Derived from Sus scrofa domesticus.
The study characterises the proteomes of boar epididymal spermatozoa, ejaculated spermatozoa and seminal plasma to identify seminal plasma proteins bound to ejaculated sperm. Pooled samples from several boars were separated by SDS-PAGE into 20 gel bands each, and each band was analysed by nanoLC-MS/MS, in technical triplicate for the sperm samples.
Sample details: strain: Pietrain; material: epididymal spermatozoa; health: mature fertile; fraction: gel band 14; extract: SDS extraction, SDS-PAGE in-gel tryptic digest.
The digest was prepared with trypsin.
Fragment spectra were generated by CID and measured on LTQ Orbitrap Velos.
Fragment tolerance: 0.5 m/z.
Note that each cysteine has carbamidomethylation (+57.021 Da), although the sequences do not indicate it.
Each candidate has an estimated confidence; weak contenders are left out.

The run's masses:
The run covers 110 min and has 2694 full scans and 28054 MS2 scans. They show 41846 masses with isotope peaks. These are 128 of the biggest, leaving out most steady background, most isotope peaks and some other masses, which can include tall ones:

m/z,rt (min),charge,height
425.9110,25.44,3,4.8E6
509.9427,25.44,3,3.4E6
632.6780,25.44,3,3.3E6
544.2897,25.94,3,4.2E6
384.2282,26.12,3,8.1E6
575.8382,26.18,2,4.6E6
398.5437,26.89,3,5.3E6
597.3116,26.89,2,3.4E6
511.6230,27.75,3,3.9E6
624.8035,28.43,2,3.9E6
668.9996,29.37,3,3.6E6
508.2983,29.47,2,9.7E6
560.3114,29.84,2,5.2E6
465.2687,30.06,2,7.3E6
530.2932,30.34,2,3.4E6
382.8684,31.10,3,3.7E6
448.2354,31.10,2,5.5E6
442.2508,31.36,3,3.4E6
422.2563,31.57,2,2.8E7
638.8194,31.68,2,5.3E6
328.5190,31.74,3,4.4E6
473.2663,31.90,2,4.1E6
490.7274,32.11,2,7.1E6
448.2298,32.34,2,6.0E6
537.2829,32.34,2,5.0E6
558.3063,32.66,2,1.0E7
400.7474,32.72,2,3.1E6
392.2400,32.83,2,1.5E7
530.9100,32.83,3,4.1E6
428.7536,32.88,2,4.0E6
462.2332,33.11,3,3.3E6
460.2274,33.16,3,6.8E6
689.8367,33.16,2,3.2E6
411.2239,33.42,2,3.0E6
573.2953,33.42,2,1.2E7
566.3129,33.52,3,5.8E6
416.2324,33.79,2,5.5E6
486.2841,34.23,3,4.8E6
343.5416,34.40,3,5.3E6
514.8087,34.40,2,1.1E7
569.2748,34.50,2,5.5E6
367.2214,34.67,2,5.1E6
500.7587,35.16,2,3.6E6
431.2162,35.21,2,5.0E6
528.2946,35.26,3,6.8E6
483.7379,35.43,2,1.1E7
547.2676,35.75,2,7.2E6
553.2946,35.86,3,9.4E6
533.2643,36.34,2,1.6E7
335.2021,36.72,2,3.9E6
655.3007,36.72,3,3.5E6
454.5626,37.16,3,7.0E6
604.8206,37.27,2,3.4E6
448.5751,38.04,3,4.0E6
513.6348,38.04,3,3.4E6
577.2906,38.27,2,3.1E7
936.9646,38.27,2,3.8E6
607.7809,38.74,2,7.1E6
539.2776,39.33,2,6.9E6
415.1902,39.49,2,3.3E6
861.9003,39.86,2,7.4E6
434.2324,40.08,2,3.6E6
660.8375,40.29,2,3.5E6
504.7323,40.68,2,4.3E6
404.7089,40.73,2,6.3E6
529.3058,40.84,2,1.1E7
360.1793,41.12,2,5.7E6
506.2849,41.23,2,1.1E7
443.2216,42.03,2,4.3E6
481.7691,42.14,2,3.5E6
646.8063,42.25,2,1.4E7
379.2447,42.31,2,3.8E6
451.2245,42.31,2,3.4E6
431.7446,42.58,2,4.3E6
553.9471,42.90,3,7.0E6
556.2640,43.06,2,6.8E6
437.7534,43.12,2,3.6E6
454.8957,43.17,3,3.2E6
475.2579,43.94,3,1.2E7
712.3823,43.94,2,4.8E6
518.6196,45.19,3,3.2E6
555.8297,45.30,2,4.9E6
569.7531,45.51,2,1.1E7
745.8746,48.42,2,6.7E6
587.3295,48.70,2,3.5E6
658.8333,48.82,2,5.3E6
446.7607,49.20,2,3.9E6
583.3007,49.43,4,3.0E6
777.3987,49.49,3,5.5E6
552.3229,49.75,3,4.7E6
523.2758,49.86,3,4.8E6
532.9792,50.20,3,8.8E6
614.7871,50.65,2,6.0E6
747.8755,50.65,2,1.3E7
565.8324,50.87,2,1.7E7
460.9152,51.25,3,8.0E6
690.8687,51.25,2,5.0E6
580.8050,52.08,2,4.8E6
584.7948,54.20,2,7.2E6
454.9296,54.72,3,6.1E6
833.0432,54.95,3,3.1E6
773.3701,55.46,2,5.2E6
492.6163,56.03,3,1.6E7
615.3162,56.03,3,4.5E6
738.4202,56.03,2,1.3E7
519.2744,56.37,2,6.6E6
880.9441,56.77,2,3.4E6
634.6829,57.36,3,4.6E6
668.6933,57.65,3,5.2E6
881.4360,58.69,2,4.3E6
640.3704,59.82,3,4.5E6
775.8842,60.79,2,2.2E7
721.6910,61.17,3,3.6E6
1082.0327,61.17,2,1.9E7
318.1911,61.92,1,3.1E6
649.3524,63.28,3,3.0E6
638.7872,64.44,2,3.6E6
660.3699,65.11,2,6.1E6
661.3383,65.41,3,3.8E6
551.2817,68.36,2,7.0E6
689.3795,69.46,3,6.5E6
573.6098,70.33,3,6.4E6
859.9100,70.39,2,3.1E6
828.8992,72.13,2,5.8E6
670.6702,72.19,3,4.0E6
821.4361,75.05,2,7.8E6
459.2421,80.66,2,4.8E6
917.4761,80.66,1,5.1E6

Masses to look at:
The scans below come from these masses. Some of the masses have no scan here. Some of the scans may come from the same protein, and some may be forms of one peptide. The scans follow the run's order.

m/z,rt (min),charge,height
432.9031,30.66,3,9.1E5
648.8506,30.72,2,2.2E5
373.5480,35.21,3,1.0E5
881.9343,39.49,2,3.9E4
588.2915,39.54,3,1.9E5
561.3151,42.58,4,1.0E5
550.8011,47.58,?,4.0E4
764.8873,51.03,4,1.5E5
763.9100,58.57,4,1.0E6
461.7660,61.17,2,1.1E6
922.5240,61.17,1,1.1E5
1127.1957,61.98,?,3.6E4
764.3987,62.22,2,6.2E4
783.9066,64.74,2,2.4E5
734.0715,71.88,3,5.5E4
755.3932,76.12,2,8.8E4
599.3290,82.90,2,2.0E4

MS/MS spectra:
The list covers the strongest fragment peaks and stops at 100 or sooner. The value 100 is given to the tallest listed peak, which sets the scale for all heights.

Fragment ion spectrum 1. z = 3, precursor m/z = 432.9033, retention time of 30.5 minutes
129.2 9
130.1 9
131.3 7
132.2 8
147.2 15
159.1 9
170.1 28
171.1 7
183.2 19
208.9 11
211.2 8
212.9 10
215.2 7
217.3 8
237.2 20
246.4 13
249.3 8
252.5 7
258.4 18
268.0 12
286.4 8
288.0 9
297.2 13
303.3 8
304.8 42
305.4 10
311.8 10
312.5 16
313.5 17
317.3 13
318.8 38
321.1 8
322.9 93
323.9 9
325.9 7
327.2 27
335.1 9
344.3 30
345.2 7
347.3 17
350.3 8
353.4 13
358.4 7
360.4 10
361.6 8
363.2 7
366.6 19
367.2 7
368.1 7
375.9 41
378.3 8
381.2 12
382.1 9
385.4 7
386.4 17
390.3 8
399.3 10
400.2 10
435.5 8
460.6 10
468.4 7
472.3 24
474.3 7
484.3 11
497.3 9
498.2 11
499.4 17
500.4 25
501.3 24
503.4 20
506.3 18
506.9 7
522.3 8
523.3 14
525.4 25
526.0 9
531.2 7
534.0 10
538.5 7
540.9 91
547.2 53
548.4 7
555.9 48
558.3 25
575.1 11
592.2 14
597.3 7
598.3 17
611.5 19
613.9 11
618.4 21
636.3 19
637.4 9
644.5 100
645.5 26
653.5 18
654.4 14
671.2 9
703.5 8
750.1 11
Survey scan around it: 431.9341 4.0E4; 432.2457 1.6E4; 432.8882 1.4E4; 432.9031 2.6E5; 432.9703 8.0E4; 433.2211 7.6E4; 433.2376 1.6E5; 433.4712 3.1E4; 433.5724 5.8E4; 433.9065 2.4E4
Likeliest peptide: WVHETPISTVK
Reliability: 99%
Protein: Epididymal secretory glutathione peroxidase (GPX5, O18994)
Assigned peaks: 147.2 y1, 159.1 immonium W, 322.9 y6²⁺, 327.2 b5²⁺, 347.3 y3, 375.9 b6²⁺, 506.3 y9²⁺, 547.2 y5, 555.9 y10²⁺, 644.5 y6, 645.5 y6+i

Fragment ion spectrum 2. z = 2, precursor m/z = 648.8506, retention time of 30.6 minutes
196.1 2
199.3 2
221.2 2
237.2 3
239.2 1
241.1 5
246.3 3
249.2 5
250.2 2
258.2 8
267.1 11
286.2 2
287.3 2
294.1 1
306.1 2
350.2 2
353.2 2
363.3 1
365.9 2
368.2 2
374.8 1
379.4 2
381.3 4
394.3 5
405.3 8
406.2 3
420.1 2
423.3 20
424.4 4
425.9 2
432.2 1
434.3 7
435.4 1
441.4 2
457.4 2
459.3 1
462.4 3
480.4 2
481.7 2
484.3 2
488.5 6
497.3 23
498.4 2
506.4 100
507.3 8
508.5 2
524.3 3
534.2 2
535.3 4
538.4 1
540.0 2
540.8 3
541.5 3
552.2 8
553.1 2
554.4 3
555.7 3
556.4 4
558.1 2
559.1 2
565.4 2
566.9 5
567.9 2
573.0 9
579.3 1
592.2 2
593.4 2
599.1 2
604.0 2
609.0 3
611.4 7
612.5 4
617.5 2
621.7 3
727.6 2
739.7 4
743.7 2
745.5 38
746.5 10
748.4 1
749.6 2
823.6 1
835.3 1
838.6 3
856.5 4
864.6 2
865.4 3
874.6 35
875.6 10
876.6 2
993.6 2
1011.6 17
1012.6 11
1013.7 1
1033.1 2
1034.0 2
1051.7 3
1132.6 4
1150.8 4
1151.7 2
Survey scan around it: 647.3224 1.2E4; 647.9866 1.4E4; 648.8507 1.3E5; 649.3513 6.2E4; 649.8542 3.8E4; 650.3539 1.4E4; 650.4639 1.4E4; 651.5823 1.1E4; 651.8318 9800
Likeliest peptide: WVHETPISTVK
Reliability: 98%
Protein: Epididymal secretory glutathione peroxidase (GPX5, O18994)
Assigned peaks: 246.3 y2, 258.2 a2, 286.2 b2, 405.3 b3-H2O, 423.3 b3, 424.4 b3+i, 434.3 y4, 435.4 y4+i, 497.3 y9-H2O²⁺, 506.4 y9²⁺, 524.3 a4, 552.2 b4, 553.1 b4+i, 727.6 y7-H2O, 745.5 y7, 746.5 y7+i, 856.5 y8-H2O, 874.6 y8, 875.6 y8+i, 1011.6 y9, 1012.6 y9+i, 1132.6 b10-H2O

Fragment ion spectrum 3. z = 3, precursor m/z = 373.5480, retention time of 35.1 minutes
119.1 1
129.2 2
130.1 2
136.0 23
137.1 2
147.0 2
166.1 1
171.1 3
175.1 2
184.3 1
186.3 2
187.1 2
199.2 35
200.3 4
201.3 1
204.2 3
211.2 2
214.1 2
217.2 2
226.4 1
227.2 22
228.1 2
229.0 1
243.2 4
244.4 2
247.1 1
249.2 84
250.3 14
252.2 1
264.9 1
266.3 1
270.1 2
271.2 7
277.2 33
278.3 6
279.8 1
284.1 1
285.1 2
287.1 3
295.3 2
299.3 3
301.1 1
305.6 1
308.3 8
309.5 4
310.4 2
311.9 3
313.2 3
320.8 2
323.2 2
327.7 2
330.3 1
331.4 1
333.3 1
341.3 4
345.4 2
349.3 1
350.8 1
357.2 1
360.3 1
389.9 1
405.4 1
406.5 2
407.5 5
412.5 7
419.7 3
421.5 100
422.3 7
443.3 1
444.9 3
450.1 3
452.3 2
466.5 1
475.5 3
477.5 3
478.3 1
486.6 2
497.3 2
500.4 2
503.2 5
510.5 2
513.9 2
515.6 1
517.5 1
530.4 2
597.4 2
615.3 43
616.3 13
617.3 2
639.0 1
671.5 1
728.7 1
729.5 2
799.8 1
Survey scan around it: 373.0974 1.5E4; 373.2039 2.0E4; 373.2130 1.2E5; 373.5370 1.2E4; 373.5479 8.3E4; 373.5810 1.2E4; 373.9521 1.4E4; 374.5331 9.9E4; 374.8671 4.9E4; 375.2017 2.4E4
Likeliest peptide: LLPPTPTSHR
Reliability: 55%
Protein: Voltage-dependent L-type calcium channel subunit alpha (A0A8D0Z1W7), if the peptide is right
Assigned peaks: 199.2 a2, 227.2 b2, 299.3 y5²⁺, 421.5 b4, 422.3 b4+i

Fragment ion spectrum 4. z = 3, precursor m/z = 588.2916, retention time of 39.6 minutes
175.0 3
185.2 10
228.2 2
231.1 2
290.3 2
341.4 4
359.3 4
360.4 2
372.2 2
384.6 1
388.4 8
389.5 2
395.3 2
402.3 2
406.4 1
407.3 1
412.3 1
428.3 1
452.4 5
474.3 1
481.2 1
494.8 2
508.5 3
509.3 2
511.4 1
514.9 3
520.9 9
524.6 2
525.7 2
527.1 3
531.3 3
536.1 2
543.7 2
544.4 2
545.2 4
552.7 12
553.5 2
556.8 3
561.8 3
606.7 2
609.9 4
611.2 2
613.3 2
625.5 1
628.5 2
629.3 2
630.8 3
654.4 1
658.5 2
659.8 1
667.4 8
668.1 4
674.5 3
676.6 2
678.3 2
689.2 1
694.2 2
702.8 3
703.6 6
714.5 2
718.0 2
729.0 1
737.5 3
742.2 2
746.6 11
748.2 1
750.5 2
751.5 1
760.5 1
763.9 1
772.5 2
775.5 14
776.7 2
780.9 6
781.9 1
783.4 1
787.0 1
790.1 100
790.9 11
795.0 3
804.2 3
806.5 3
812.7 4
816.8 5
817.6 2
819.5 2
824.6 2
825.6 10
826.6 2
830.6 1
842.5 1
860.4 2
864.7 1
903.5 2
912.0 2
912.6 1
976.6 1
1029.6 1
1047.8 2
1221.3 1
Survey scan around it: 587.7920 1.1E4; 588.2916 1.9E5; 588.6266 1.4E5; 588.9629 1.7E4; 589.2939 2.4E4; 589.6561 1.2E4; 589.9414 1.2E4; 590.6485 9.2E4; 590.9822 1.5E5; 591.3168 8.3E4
Likeliest peptide: LASSADDSLKPFGDSPR
Reliability: 99%
Protein: Glypican 2 (GPC2, A0A8D0QZT8)
Assigned peaks: 185.2 b2, 388.4 y7²⁺, 452.4 y8²⁺, 494.8 b10²⁺, 531.3 y5, 552.7 y10²⁺, 609.9 y11²⁺, 667.4 y12²⁺, 678.3 y6, 746.6 y14²⁺ or b15²⁺, 775.5 y7, 776.7 y7+i, 790.1 y15²⁺, 795.0 b16²⁺, 825.6 y16²⁺, 903.5 y8

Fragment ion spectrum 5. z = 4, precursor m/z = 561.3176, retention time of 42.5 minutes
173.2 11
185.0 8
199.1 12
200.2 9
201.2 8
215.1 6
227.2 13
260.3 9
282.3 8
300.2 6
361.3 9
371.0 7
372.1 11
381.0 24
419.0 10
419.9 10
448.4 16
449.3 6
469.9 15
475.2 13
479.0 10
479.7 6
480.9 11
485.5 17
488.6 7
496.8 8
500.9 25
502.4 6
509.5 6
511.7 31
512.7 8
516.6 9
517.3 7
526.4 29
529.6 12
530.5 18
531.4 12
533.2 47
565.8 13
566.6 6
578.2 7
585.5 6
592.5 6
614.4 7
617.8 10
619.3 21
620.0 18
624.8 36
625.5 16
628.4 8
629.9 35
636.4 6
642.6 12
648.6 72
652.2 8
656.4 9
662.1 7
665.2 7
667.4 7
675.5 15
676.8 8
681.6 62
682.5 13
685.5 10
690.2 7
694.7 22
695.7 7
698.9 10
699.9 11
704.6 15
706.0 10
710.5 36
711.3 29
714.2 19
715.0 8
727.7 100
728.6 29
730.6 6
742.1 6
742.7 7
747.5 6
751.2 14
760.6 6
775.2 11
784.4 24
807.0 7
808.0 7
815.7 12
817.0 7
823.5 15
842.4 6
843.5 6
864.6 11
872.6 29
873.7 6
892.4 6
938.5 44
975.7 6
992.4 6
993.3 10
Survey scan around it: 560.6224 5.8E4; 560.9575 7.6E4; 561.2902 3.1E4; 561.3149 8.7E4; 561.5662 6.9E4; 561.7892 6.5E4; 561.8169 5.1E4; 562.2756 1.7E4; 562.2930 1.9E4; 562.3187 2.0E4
Likeliest peptide: no confident match

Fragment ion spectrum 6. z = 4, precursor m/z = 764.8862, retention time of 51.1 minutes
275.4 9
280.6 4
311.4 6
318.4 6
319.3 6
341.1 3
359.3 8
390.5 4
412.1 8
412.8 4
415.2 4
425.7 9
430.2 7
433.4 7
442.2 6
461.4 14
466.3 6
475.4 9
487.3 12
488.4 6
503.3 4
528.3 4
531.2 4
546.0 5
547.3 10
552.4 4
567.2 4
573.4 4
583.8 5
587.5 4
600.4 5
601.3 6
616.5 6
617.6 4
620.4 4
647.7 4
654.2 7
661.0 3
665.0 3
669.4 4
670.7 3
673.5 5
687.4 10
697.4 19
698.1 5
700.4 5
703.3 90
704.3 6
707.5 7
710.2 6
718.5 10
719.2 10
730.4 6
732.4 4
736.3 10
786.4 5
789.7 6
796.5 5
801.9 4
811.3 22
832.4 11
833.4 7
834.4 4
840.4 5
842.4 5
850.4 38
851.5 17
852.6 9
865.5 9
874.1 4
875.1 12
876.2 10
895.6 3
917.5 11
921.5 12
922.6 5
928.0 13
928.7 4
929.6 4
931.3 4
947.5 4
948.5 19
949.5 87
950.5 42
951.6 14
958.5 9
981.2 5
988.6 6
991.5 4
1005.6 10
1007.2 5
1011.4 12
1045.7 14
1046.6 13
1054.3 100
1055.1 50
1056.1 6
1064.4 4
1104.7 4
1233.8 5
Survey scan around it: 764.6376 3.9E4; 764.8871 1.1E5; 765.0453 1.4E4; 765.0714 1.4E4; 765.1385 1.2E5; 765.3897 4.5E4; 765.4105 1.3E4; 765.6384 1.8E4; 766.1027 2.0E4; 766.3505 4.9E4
Likeliest peptide: YVRPGGGYVPNFQLFEKGDVNGEKEQK as its M+1 isotope
Reliability: 90%
Protein: Epididymal secretory glutathione peroxidase (GPX5, O18994)
Assigned peaks: 275.4 y2, 425.7 b8²⁺, 475.4 b9²⁺, 573.4 b5, 669.4 b7-H2O, 687.4 b7, 700.4 y6-H2O, 703.3 y18³⁺, 718.5 y6, 736.3 y19³⁺ or b20-H2O³⁺, 811.3 y14²⁺, 832.4 y7 or b8-H2O, 850.4 b8, 851.5 b8+i, 875.1 y15²⁺, 921.5 a9, 928.0 b25³⁺, 948.5 y16²⁺, 949.5 b9, 950.5 b9+i, 1005.6 y17²⁺ or b18²⁺, 1054.3 y18²⁺

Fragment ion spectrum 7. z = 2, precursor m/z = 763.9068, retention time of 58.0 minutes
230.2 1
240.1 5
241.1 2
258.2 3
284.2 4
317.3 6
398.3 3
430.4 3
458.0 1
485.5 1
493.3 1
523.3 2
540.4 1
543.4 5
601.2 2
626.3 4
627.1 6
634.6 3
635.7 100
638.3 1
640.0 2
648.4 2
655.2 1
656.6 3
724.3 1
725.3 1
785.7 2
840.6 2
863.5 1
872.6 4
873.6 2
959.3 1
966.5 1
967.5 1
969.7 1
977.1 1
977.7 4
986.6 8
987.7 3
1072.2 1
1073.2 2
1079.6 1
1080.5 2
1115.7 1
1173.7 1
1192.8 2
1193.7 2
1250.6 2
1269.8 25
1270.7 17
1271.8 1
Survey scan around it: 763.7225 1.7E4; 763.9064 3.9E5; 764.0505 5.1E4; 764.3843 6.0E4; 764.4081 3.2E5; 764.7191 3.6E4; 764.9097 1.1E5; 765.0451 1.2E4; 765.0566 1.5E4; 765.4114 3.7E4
Likeliest peptide: QEPGENSEILLGLK
Reliability: 99%
Protein: Epididymal secretory glutathione peroxidase (GPX5, O18994)
Assigned peaks: 240.1 b2-H2O, 258.2 b2, 317.3 y3, 430.4 y4, 543.4 y5, 635.7 y12²⁺, 656.6 y6, 785.7 y7, 872.6 y8, 873.6 y8+i, 986.6 y9, 987.7 y9+i, 1192.8 b11-H2O, 1269.8 y12, 1270.7 y12+i

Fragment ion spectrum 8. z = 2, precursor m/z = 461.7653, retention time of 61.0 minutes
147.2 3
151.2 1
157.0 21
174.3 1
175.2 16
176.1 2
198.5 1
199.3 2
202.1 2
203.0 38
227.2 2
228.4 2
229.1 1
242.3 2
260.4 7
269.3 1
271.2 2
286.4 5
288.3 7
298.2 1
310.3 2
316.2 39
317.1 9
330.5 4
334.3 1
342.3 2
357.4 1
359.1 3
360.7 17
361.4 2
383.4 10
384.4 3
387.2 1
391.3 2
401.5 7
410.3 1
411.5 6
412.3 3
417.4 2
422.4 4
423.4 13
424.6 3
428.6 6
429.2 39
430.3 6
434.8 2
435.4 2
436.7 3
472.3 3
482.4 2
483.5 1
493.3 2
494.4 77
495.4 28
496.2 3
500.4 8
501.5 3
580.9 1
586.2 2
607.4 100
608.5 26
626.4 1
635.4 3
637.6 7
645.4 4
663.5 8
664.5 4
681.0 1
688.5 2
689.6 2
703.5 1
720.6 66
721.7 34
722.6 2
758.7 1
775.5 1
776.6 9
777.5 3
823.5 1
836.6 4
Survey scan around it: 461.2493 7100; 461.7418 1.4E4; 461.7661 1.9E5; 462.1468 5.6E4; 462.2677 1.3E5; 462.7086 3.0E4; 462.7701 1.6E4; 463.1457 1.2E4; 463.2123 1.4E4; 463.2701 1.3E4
Likeliest peptide: SDILAYLK
Reliability: 99%
Protein: Epididymal secretory glutathione peroxidase (GPX5, O18994)
Assigned peaks: 147.2 y1, 175.2 a2, 203.0 b2, 242.3 y2-H2O, 260.4 y2, 288.3 a3, 316.2 b3, 360.7 y6²⁺, 423.4 y3, 429.2 b4, 430.3 b4+i, 472.3 a5, 482.4 b5-H2O, 494.4 y4, 495.4 y4+i, 500.4 b5, 501.5 b5+i, 607.4 y5, 608.5 y5+i, 635.4 a6, 645.4 b6-H2O, 663.5 b6, 664.5 b6+i, 720.6 y6, 721.7 y6+i, 776.6 b7, 777.5 b7+i

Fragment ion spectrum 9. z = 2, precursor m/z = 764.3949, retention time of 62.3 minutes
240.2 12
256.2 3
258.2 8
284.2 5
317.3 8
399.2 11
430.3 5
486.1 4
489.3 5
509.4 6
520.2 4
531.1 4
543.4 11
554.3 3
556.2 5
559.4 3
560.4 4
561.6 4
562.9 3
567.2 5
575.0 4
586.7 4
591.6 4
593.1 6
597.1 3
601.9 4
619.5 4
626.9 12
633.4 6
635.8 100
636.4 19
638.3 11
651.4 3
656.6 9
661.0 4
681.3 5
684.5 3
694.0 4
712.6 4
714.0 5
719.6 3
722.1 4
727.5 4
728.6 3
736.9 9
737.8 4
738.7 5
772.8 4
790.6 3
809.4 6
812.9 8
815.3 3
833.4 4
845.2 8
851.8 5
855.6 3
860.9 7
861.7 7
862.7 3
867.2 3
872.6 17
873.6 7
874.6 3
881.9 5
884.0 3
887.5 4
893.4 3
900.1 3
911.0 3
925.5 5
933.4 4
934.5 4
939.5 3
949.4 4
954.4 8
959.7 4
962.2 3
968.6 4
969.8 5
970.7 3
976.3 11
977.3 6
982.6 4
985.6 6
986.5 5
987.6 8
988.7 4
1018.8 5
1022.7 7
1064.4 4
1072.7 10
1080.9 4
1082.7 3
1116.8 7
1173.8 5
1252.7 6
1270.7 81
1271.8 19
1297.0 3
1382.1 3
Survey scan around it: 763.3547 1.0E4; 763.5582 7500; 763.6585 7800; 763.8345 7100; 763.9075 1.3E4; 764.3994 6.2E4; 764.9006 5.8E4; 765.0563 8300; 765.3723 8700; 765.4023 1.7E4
Against scan 7, this peptide measures about 0.98 Da heavier. The peaks in common include that scan's b2, y3, y4, y5, y6, y8 and y12²⁺.
Likeliest peptide: QEPGEN[+0.9840]SEILLGLK
Reliability: 90%
Protein: Epididymal secretory glutathione peroxidase (GPX5, O18994)
Assigned peaks: 240.2 b2-H2O, 258.2 b2, 317.3 y3, 430.3 y4, 543.4 y5, 626.9 y12-H2O²⁺, 635.8 y12²⁺, 638.3 b6-H2O, 656.6 y6, 855.6 y8-NH3, 872.6 y8, 873.6 y8+i, 968.6 b9-NH3, 985.6 b9, 986.5 b9+i, 987.6 y9, 988.7 y9+i, 1116.8 y10, 1173.8 y11, 1252.7 y12-H2O, 1270.7 y12, 1271.8 y12+i

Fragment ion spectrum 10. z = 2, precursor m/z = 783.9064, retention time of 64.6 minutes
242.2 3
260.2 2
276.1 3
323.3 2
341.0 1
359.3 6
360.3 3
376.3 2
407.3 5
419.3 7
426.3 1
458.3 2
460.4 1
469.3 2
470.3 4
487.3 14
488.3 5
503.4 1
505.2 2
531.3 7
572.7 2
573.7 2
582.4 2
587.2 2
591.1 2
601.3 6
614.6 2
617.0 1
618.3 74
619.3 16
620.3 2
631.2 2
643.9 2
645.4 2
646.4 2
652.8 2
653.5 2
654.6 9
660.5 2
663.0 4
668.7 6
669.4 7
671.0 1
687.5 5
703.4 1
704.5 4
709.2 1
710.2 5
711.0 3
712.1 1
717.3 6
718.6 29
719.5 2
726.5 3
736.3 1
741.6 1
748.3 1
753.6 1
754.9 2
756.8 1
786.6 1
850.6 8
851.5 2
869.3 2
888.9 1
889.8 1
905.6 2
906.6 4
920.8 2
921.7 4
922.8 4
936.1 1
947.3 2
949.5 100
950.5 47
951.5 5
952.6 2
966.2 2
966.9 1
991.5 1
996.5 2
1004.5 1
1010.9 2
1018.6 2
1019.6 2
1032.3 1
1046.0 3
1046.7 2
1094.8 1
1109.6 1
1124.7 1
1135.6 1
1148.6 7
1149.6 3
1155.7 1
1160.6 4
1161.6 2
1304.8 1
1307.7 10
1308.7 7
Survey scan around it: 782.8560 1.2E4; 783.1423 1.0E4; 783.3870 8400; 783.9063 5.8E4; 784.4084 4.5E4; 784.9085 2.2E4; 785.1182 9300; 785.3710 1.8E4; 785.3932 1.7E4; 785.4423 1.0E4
Likeliest peptide: YVRPGGGYVPNFQL
Reliability: 99%
Protein: Epididymal secretory glutathione peroxidase (GPX5, O18994)
Assigned peaks: 242.2 y2-H2O, 260.2 y2, 407.3 y3, 419.3 b3, 601.3 y5-NH3, 618.3 y5, 619.3 y5+i, 654.6 b12²⁺, 669.4 b7-H2O, 687.5 b7, 718.6 b13²⁺, 850.6 b8, 851.5 b8+i, 949.5 b9, 950.5 b9+i, 1046.7 b10, 1148.6 y11, 1149.6 y11+i, 1160.6 b11, 1161.6 b11+i, 1307.7 b12, 1308.7 b12+i

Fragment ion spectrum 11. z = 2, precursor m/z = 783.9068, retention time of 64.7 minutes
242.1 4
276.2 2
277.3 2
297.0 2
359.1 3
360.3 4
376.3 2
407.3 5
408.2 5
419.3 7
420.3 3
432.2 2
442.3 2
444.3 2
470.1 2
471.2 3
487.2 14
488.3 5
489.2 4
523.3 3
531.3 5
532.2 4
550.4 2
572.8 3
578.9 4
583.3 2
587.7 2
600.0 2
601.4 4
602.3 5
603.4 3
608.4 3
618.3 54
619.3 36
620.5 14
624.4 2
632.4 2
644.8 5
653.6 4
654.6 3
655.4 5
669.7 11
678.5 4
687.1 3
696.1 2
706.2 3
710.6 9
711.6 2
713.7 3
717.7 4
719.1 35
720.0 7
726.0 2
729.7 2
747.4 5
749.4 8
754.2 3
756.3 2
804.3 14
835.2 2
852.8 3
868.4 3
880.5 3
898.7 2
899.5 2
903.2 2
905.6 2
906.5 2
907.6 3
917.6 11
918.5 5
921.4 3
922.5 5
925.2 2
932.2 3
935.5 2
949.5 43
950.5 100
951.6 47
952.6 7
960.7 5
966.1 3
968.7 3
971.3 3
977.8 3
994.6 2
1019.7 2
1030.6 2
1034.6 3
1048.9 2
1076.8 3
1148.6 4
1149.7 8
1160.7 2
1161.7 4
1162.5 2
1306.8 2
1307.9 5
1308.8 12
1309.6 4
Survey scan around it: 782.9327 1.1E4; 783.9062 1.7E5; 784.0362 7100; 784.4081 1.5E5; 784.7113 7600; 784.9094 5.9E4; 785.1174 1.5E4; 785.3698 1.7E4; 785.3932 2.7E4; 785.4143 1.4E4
Same precursor as scan 10 and at about the same time. The peaks in common include that scan's b3, b9, b11, y3, y5 and y11.
Likeliest peptide: YVRPGGGYVPNFQL
Reliability: 99%
Protein: Epididymal secretory glutathione peroxidase (GPX5, O18994)
Assigned peaks: 407.3 y3, 419.3 b3, 601.4 y5-NH3, 602.3 a6, 618.3 y5, 880.5 y7, 949.5 b9, 994.6 y9, 1148.6 y11, 1160.7 b11

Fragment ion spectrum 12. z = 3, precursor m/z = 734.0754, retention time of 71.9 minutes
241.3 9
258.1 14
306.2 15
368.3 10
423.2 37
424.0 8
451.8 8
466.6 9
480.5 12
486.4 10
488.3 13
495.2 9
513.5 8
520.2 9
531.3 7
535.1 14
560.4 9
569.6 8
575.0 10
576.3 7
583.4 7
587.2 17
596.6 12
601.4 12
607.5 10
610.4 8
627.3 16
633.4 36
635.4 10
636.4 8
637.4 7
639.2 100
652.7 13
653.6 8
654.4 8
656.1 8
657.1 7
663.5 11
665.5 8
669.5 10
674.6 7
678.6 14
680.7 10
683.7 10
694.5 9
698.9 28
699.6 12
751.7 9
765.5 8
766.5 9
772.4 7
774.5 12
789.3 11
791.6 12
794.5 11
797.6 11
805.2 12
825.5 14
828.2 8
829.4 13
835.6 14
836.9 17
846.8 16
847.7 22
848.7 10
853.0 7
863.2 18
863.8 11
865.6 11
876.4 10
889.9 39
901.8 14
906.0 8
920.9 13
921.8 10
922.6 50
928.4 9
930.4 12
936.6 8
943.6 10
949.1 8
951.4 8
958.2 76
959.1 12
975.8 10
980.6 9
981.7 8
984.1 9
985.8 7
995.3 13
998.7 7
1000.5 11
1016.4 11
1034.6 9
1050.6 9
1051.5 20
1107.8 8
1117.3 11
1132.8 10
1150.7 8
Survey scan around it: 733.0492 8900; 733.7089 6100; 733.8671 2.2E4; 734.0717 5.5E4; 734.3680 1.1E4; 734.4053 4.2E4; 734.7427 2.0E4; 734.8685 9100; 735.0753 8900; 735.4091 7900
Compared with scan 1, this peptide measures about 903.52 Da heavier. Shifted by that mass, divided by the ion's charge: that scan's y1 to 1050.6 (y9 here), y6²⁺ to 774.5 (y14²⁺ here), y9²⁺ to 958.2 (y17²⁺ here).
Likeliest peptide: WVHETPISTVKSDILAYLK
Reliability: 99%
Protein: Epididymal secretory glutathione peroxidase (GPX5, O18994)
Assigned peaks: 258.1 a2, 423.2 y3 or b3, 607.5 y5, 639.2 y17³⁺, 669.5 y12²⁺, 683.7 b12²⁺, 774.5 y14²⁺, 797.6 b14²⁺, 835.6 y7, 889.9 y16²⁺ or b16²⁺, 922.6 y8, 949.1 y17-H2O²⁺, 958.2 y17²⁺, 998.7 y18-H2O²⁺, 1050.6 y9, 1051.5 b9, 1150.7 b10

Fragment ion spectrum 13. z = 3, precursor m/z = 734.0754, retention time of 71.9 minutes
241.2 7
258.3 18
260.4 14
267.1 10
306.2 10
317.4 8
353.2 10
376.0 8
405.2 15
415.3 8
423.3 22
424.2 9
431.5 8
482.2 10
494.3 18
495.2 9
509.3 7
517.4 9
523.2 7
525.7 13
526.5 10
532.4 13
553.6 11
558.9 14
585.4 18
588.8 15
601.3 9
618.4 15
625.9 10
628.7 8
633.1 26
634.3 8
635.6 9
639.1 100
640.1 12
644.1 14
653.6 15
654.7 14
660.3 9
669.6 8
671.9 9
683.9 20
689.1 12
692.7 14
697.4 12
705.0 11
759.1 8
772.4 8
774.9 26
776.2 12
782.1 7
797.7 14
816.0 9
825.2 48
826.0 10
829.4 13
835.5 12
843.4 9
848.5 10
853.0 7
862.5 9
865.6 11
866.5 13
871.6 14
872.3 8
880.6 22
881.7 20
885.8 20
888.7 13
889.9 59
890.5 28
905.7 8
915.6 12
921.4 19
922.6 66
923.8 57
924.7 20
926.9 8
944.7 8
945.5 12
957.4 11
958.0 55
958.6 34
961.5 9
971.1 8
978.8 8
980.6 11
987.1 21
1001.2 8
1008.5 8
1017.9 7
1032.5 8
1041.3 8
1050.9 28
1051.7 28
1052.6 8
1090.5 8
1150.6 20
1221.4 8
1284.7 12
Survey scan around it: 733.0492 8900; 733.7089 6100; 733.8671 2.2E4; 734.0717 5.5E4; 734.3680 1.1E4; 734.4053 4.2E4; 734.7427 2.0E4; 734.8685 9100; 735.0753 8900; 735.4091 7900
Same precursor as scan 12 and at about the same time. Shared peaks include that scan's b10, b14²⁺, y8, y12²⁺, y17²⁺ and y17³⁺.
Likeliest peptide: WVHETPISTVKSDILAYLK
Reliability: 99%
Protein: Epididymal secretory glutathione peroxidase (GPX5, O18994)
Assigned peaks: 260.4 y2, 376.0 b6²⁺, 423.3 y3 or b3, 494.3 y4, 625.9 y11²⁺, 639.1 y17³⁺, 669.6 y12²⁺, 797.7 b14²⁺, 825.2 y15²⁺, 835.5 y7 or a7, 880.6 b16-H2O²⁺ or y16-H2O²⁺, 889.9 y16²⁺ or b16²⁺, 922.6 y8, 958.0 y17²⁺, 971.1 b17²⁺, 1150.6 b10

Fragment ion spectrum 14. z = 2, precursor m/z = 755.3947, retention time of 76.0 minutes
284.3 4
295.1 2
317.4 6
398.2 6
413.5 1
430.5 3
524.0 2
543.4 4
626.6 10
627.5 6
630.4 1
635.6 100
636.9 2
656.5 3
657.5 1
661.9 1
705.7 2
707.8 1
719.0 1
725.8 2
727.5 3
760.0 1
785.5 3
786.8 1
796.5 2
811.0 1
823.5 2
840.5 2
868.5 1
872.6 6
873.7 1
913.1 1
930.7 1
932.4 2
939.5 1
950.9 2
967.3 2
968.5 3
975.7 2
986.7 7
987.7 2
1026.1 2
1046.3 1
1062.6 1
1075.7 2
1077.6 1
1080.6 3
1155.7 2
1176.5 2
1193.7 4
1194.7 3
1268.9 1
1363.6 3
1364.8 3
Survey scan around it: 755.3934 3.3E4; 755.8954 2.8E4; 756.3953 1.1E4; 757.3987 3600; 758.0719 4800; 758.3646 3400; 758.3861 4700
Against scan 7, this peptide measures about 17.02 Da lighter. Shared peaks include scan 7's y3, y4, y5, y6, y7, y8, y9 and y12²⁺.
Likeliest peptide: [-17.0265]-QEPGENSEILLGLK
Reliability: 99%
Protein: Epididymal secretory glutathione peroxidase (GPX5, O18994)
Assigned peaks: 317.4 y3, 430.5 y4, 543.4 y5, 626.6 y12-H2O²⁺, 635.6 y12²⁺, 656.5 y6, 657.5 y6+i, 785.5 y7, 872.6 y8, 873.7 y8+i, 968.5 y9-H2O, 986.7 y9, 987.7 y9+i, 1080.6 b10, 1193.7 b11, 1194.7 b11+i, 1363.6 b13

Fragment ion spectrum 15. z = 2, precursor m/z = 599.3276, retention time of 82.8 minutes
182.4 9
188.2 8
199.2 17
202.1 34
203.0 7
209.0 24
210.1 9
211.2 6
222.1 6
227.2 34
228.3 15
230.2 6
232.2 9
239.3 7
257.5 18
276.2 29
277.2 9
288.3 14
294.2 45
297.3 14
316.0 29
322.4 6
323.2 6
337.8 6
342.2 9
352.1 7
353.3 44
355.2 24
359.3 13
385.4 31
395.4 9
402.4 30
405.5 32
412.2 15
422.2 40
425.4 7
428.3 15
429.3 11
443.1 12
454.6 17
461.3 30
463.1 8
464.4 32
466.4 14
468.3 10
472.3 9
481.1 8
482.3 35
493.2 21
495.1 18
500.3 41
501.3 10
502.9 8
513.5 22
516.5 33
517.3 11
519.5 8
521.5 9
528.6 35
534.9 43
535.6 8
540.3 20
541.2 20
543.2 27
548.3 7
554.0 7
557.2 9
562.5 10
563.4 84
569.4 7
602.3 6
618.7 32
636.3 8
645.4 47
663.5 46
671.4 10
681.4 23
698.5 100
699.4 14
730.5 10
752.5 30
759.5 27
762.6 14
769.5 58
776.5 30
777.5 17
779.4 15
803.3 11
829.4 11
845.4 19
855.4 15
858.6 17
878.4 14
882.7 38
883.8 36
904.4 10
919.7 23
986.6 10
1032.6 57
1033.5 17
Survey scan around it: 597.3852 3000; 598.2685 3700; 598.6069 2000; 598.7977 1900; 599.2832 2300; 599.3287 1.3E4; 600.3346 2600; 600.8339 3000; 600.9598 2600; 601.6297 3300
Relative to scan 8, this peptide measures about 275.12 Da heavier. Shared peaks include that scan's b3, b5, b6 and b7. Moved by the same mass: scan 8's y1 to 422.2 (y3 here), y2 to 535.6 (y4 here), y3 to 698.5 (y5 here), y4 to 769.5 (y6 here), y5 to 882.7 (y7 here).
Likeliest peptide: SDILAYLKQF
Reliability: 99%
Protein: Epididymal secretory glutathione peroxidase (GPX5, O18994)
Assigned peaks: 276.2 y2-H2O, 288.3 a3, 294.2 y2, 316.0 b3, 385.4 y6²⁺, 422.2 y3, 482.3 b5-H2O, 500.3 b5, 501.3 b5+i, 535.6 y4, 645.4 b6-H2O, 663.5 b6, 698.5 y5, 699.4 y5+i, 769.5 y6, 776.5 b7, 777.5 b7+i, 882.7 y7, 904.4 b8, 1032.6 b9, 1033.5 b9+i

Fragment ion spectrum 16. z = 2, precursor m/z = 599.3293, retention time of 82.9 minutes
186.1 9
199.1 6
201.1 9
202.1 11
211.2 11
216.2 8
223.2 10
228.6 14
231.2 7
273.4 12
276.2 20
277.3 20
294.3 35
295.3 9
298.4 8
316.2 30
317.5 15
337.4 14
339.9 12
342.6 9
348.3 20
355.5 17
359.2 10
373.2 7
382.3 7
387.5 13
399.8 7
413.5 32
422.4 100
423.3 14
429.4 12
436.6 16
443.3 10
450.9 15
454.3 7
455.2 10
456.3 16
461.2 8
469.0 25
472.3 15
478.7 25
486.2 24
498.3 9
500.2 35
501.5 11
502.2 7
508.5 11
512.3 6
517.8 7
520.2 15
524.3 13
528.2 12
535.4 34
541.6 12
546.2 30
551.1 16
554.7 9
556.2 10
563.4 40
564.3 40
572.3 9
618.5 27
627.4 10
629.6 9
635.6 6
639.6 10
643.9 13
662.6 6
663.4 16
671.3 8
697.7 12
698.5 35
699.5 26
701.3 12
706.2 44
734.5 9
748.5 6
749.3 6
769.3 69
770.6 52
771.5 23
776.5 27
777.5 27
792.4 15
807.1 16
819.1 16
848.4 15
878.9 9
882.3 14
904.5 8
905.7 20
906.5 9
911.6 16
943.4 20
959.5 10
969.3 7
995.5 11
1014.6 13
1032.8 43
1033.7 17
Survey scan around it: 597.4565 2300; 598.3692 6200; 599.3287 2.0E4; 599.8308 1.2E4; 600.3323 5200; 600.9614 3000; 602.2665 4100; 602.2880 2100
The same precursor as scan 15 and at about the same time. The peaks in common include that scan's b7, b8, b9, y2, y3, y4, y5 and y6.
Likeliest peptide: SDILAYLKQF
Reliability: 99%
Protein: Epididymal secretory glutathione peroxidase (GPX5, O18994)
Assigned peaks: 276.2 y2-H2O, 294.3 y2, 298.4 b3-H2O, 316.2 b3, 422.4 y3, 423.3 y3+i, 429.4 b4, 500.2 b5, 535.4 y4, 663.4 b6, 698.5 y5, 748.5 a7, 769.3 y6, 776.5 b7, 904.5 b8, 1014.6 b9-H2O, 1032.8 b9, 1033.7 b9+i

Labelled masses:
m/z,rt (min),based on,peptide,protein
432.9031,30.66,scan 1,WVHETPISTVK,GPX5
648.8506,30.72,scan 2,WVHETPISTVK,GPX5
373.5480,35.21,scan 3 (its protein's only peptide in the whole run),LLPPTPTSHR (uncertain),"Voltage-dependent L-type calcium channel subunit alpha (A0A8D0Z1W7), if the peptide is right (rests on one peptide)"
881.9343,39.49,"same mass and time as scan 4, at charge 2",LASSADDSLKPFGDSPR,GPC2
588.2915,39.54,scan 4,LASSADDSLKPFGDSPR,GPC2
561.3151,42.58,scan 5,unknown,-
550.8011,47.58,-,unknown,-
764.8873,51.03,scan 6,YVRPGGGYVPNFQLFEKGDVNGEKEQK as its M+1 isotope,GPX5
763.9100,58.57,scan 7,QEPGENSEILLGLK,GPX5
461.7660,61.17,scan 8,SDILAYLK,GPX5
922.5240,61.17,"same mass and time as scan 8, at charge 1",SDILAYLK,GPX5
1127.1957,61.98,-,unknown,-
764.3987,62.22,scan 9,QEPGEN[+0.9840]SEILLGLK,GPX5
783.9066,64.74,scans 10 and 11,YVRPGGGYVPNFQL,GPX5
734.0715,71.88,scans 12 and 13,WVHETPISTVKSDILAYLK,GPX5
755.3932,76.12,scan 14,[-17.0265]-QEPGENSEILLGLK,GPX5
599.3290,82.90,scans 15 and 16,SDILAYLKQF,GPX5

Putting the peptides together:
- Scans 1, 2, 6, 7, 8, 9, 10, 11, 12, 13, 14, 15 and 16: 7 peptides of Epididymal secretory glutathione peroxidase (GPX5, O18994). These scans cover residues 105-145 and 196-216 of its 219 residues.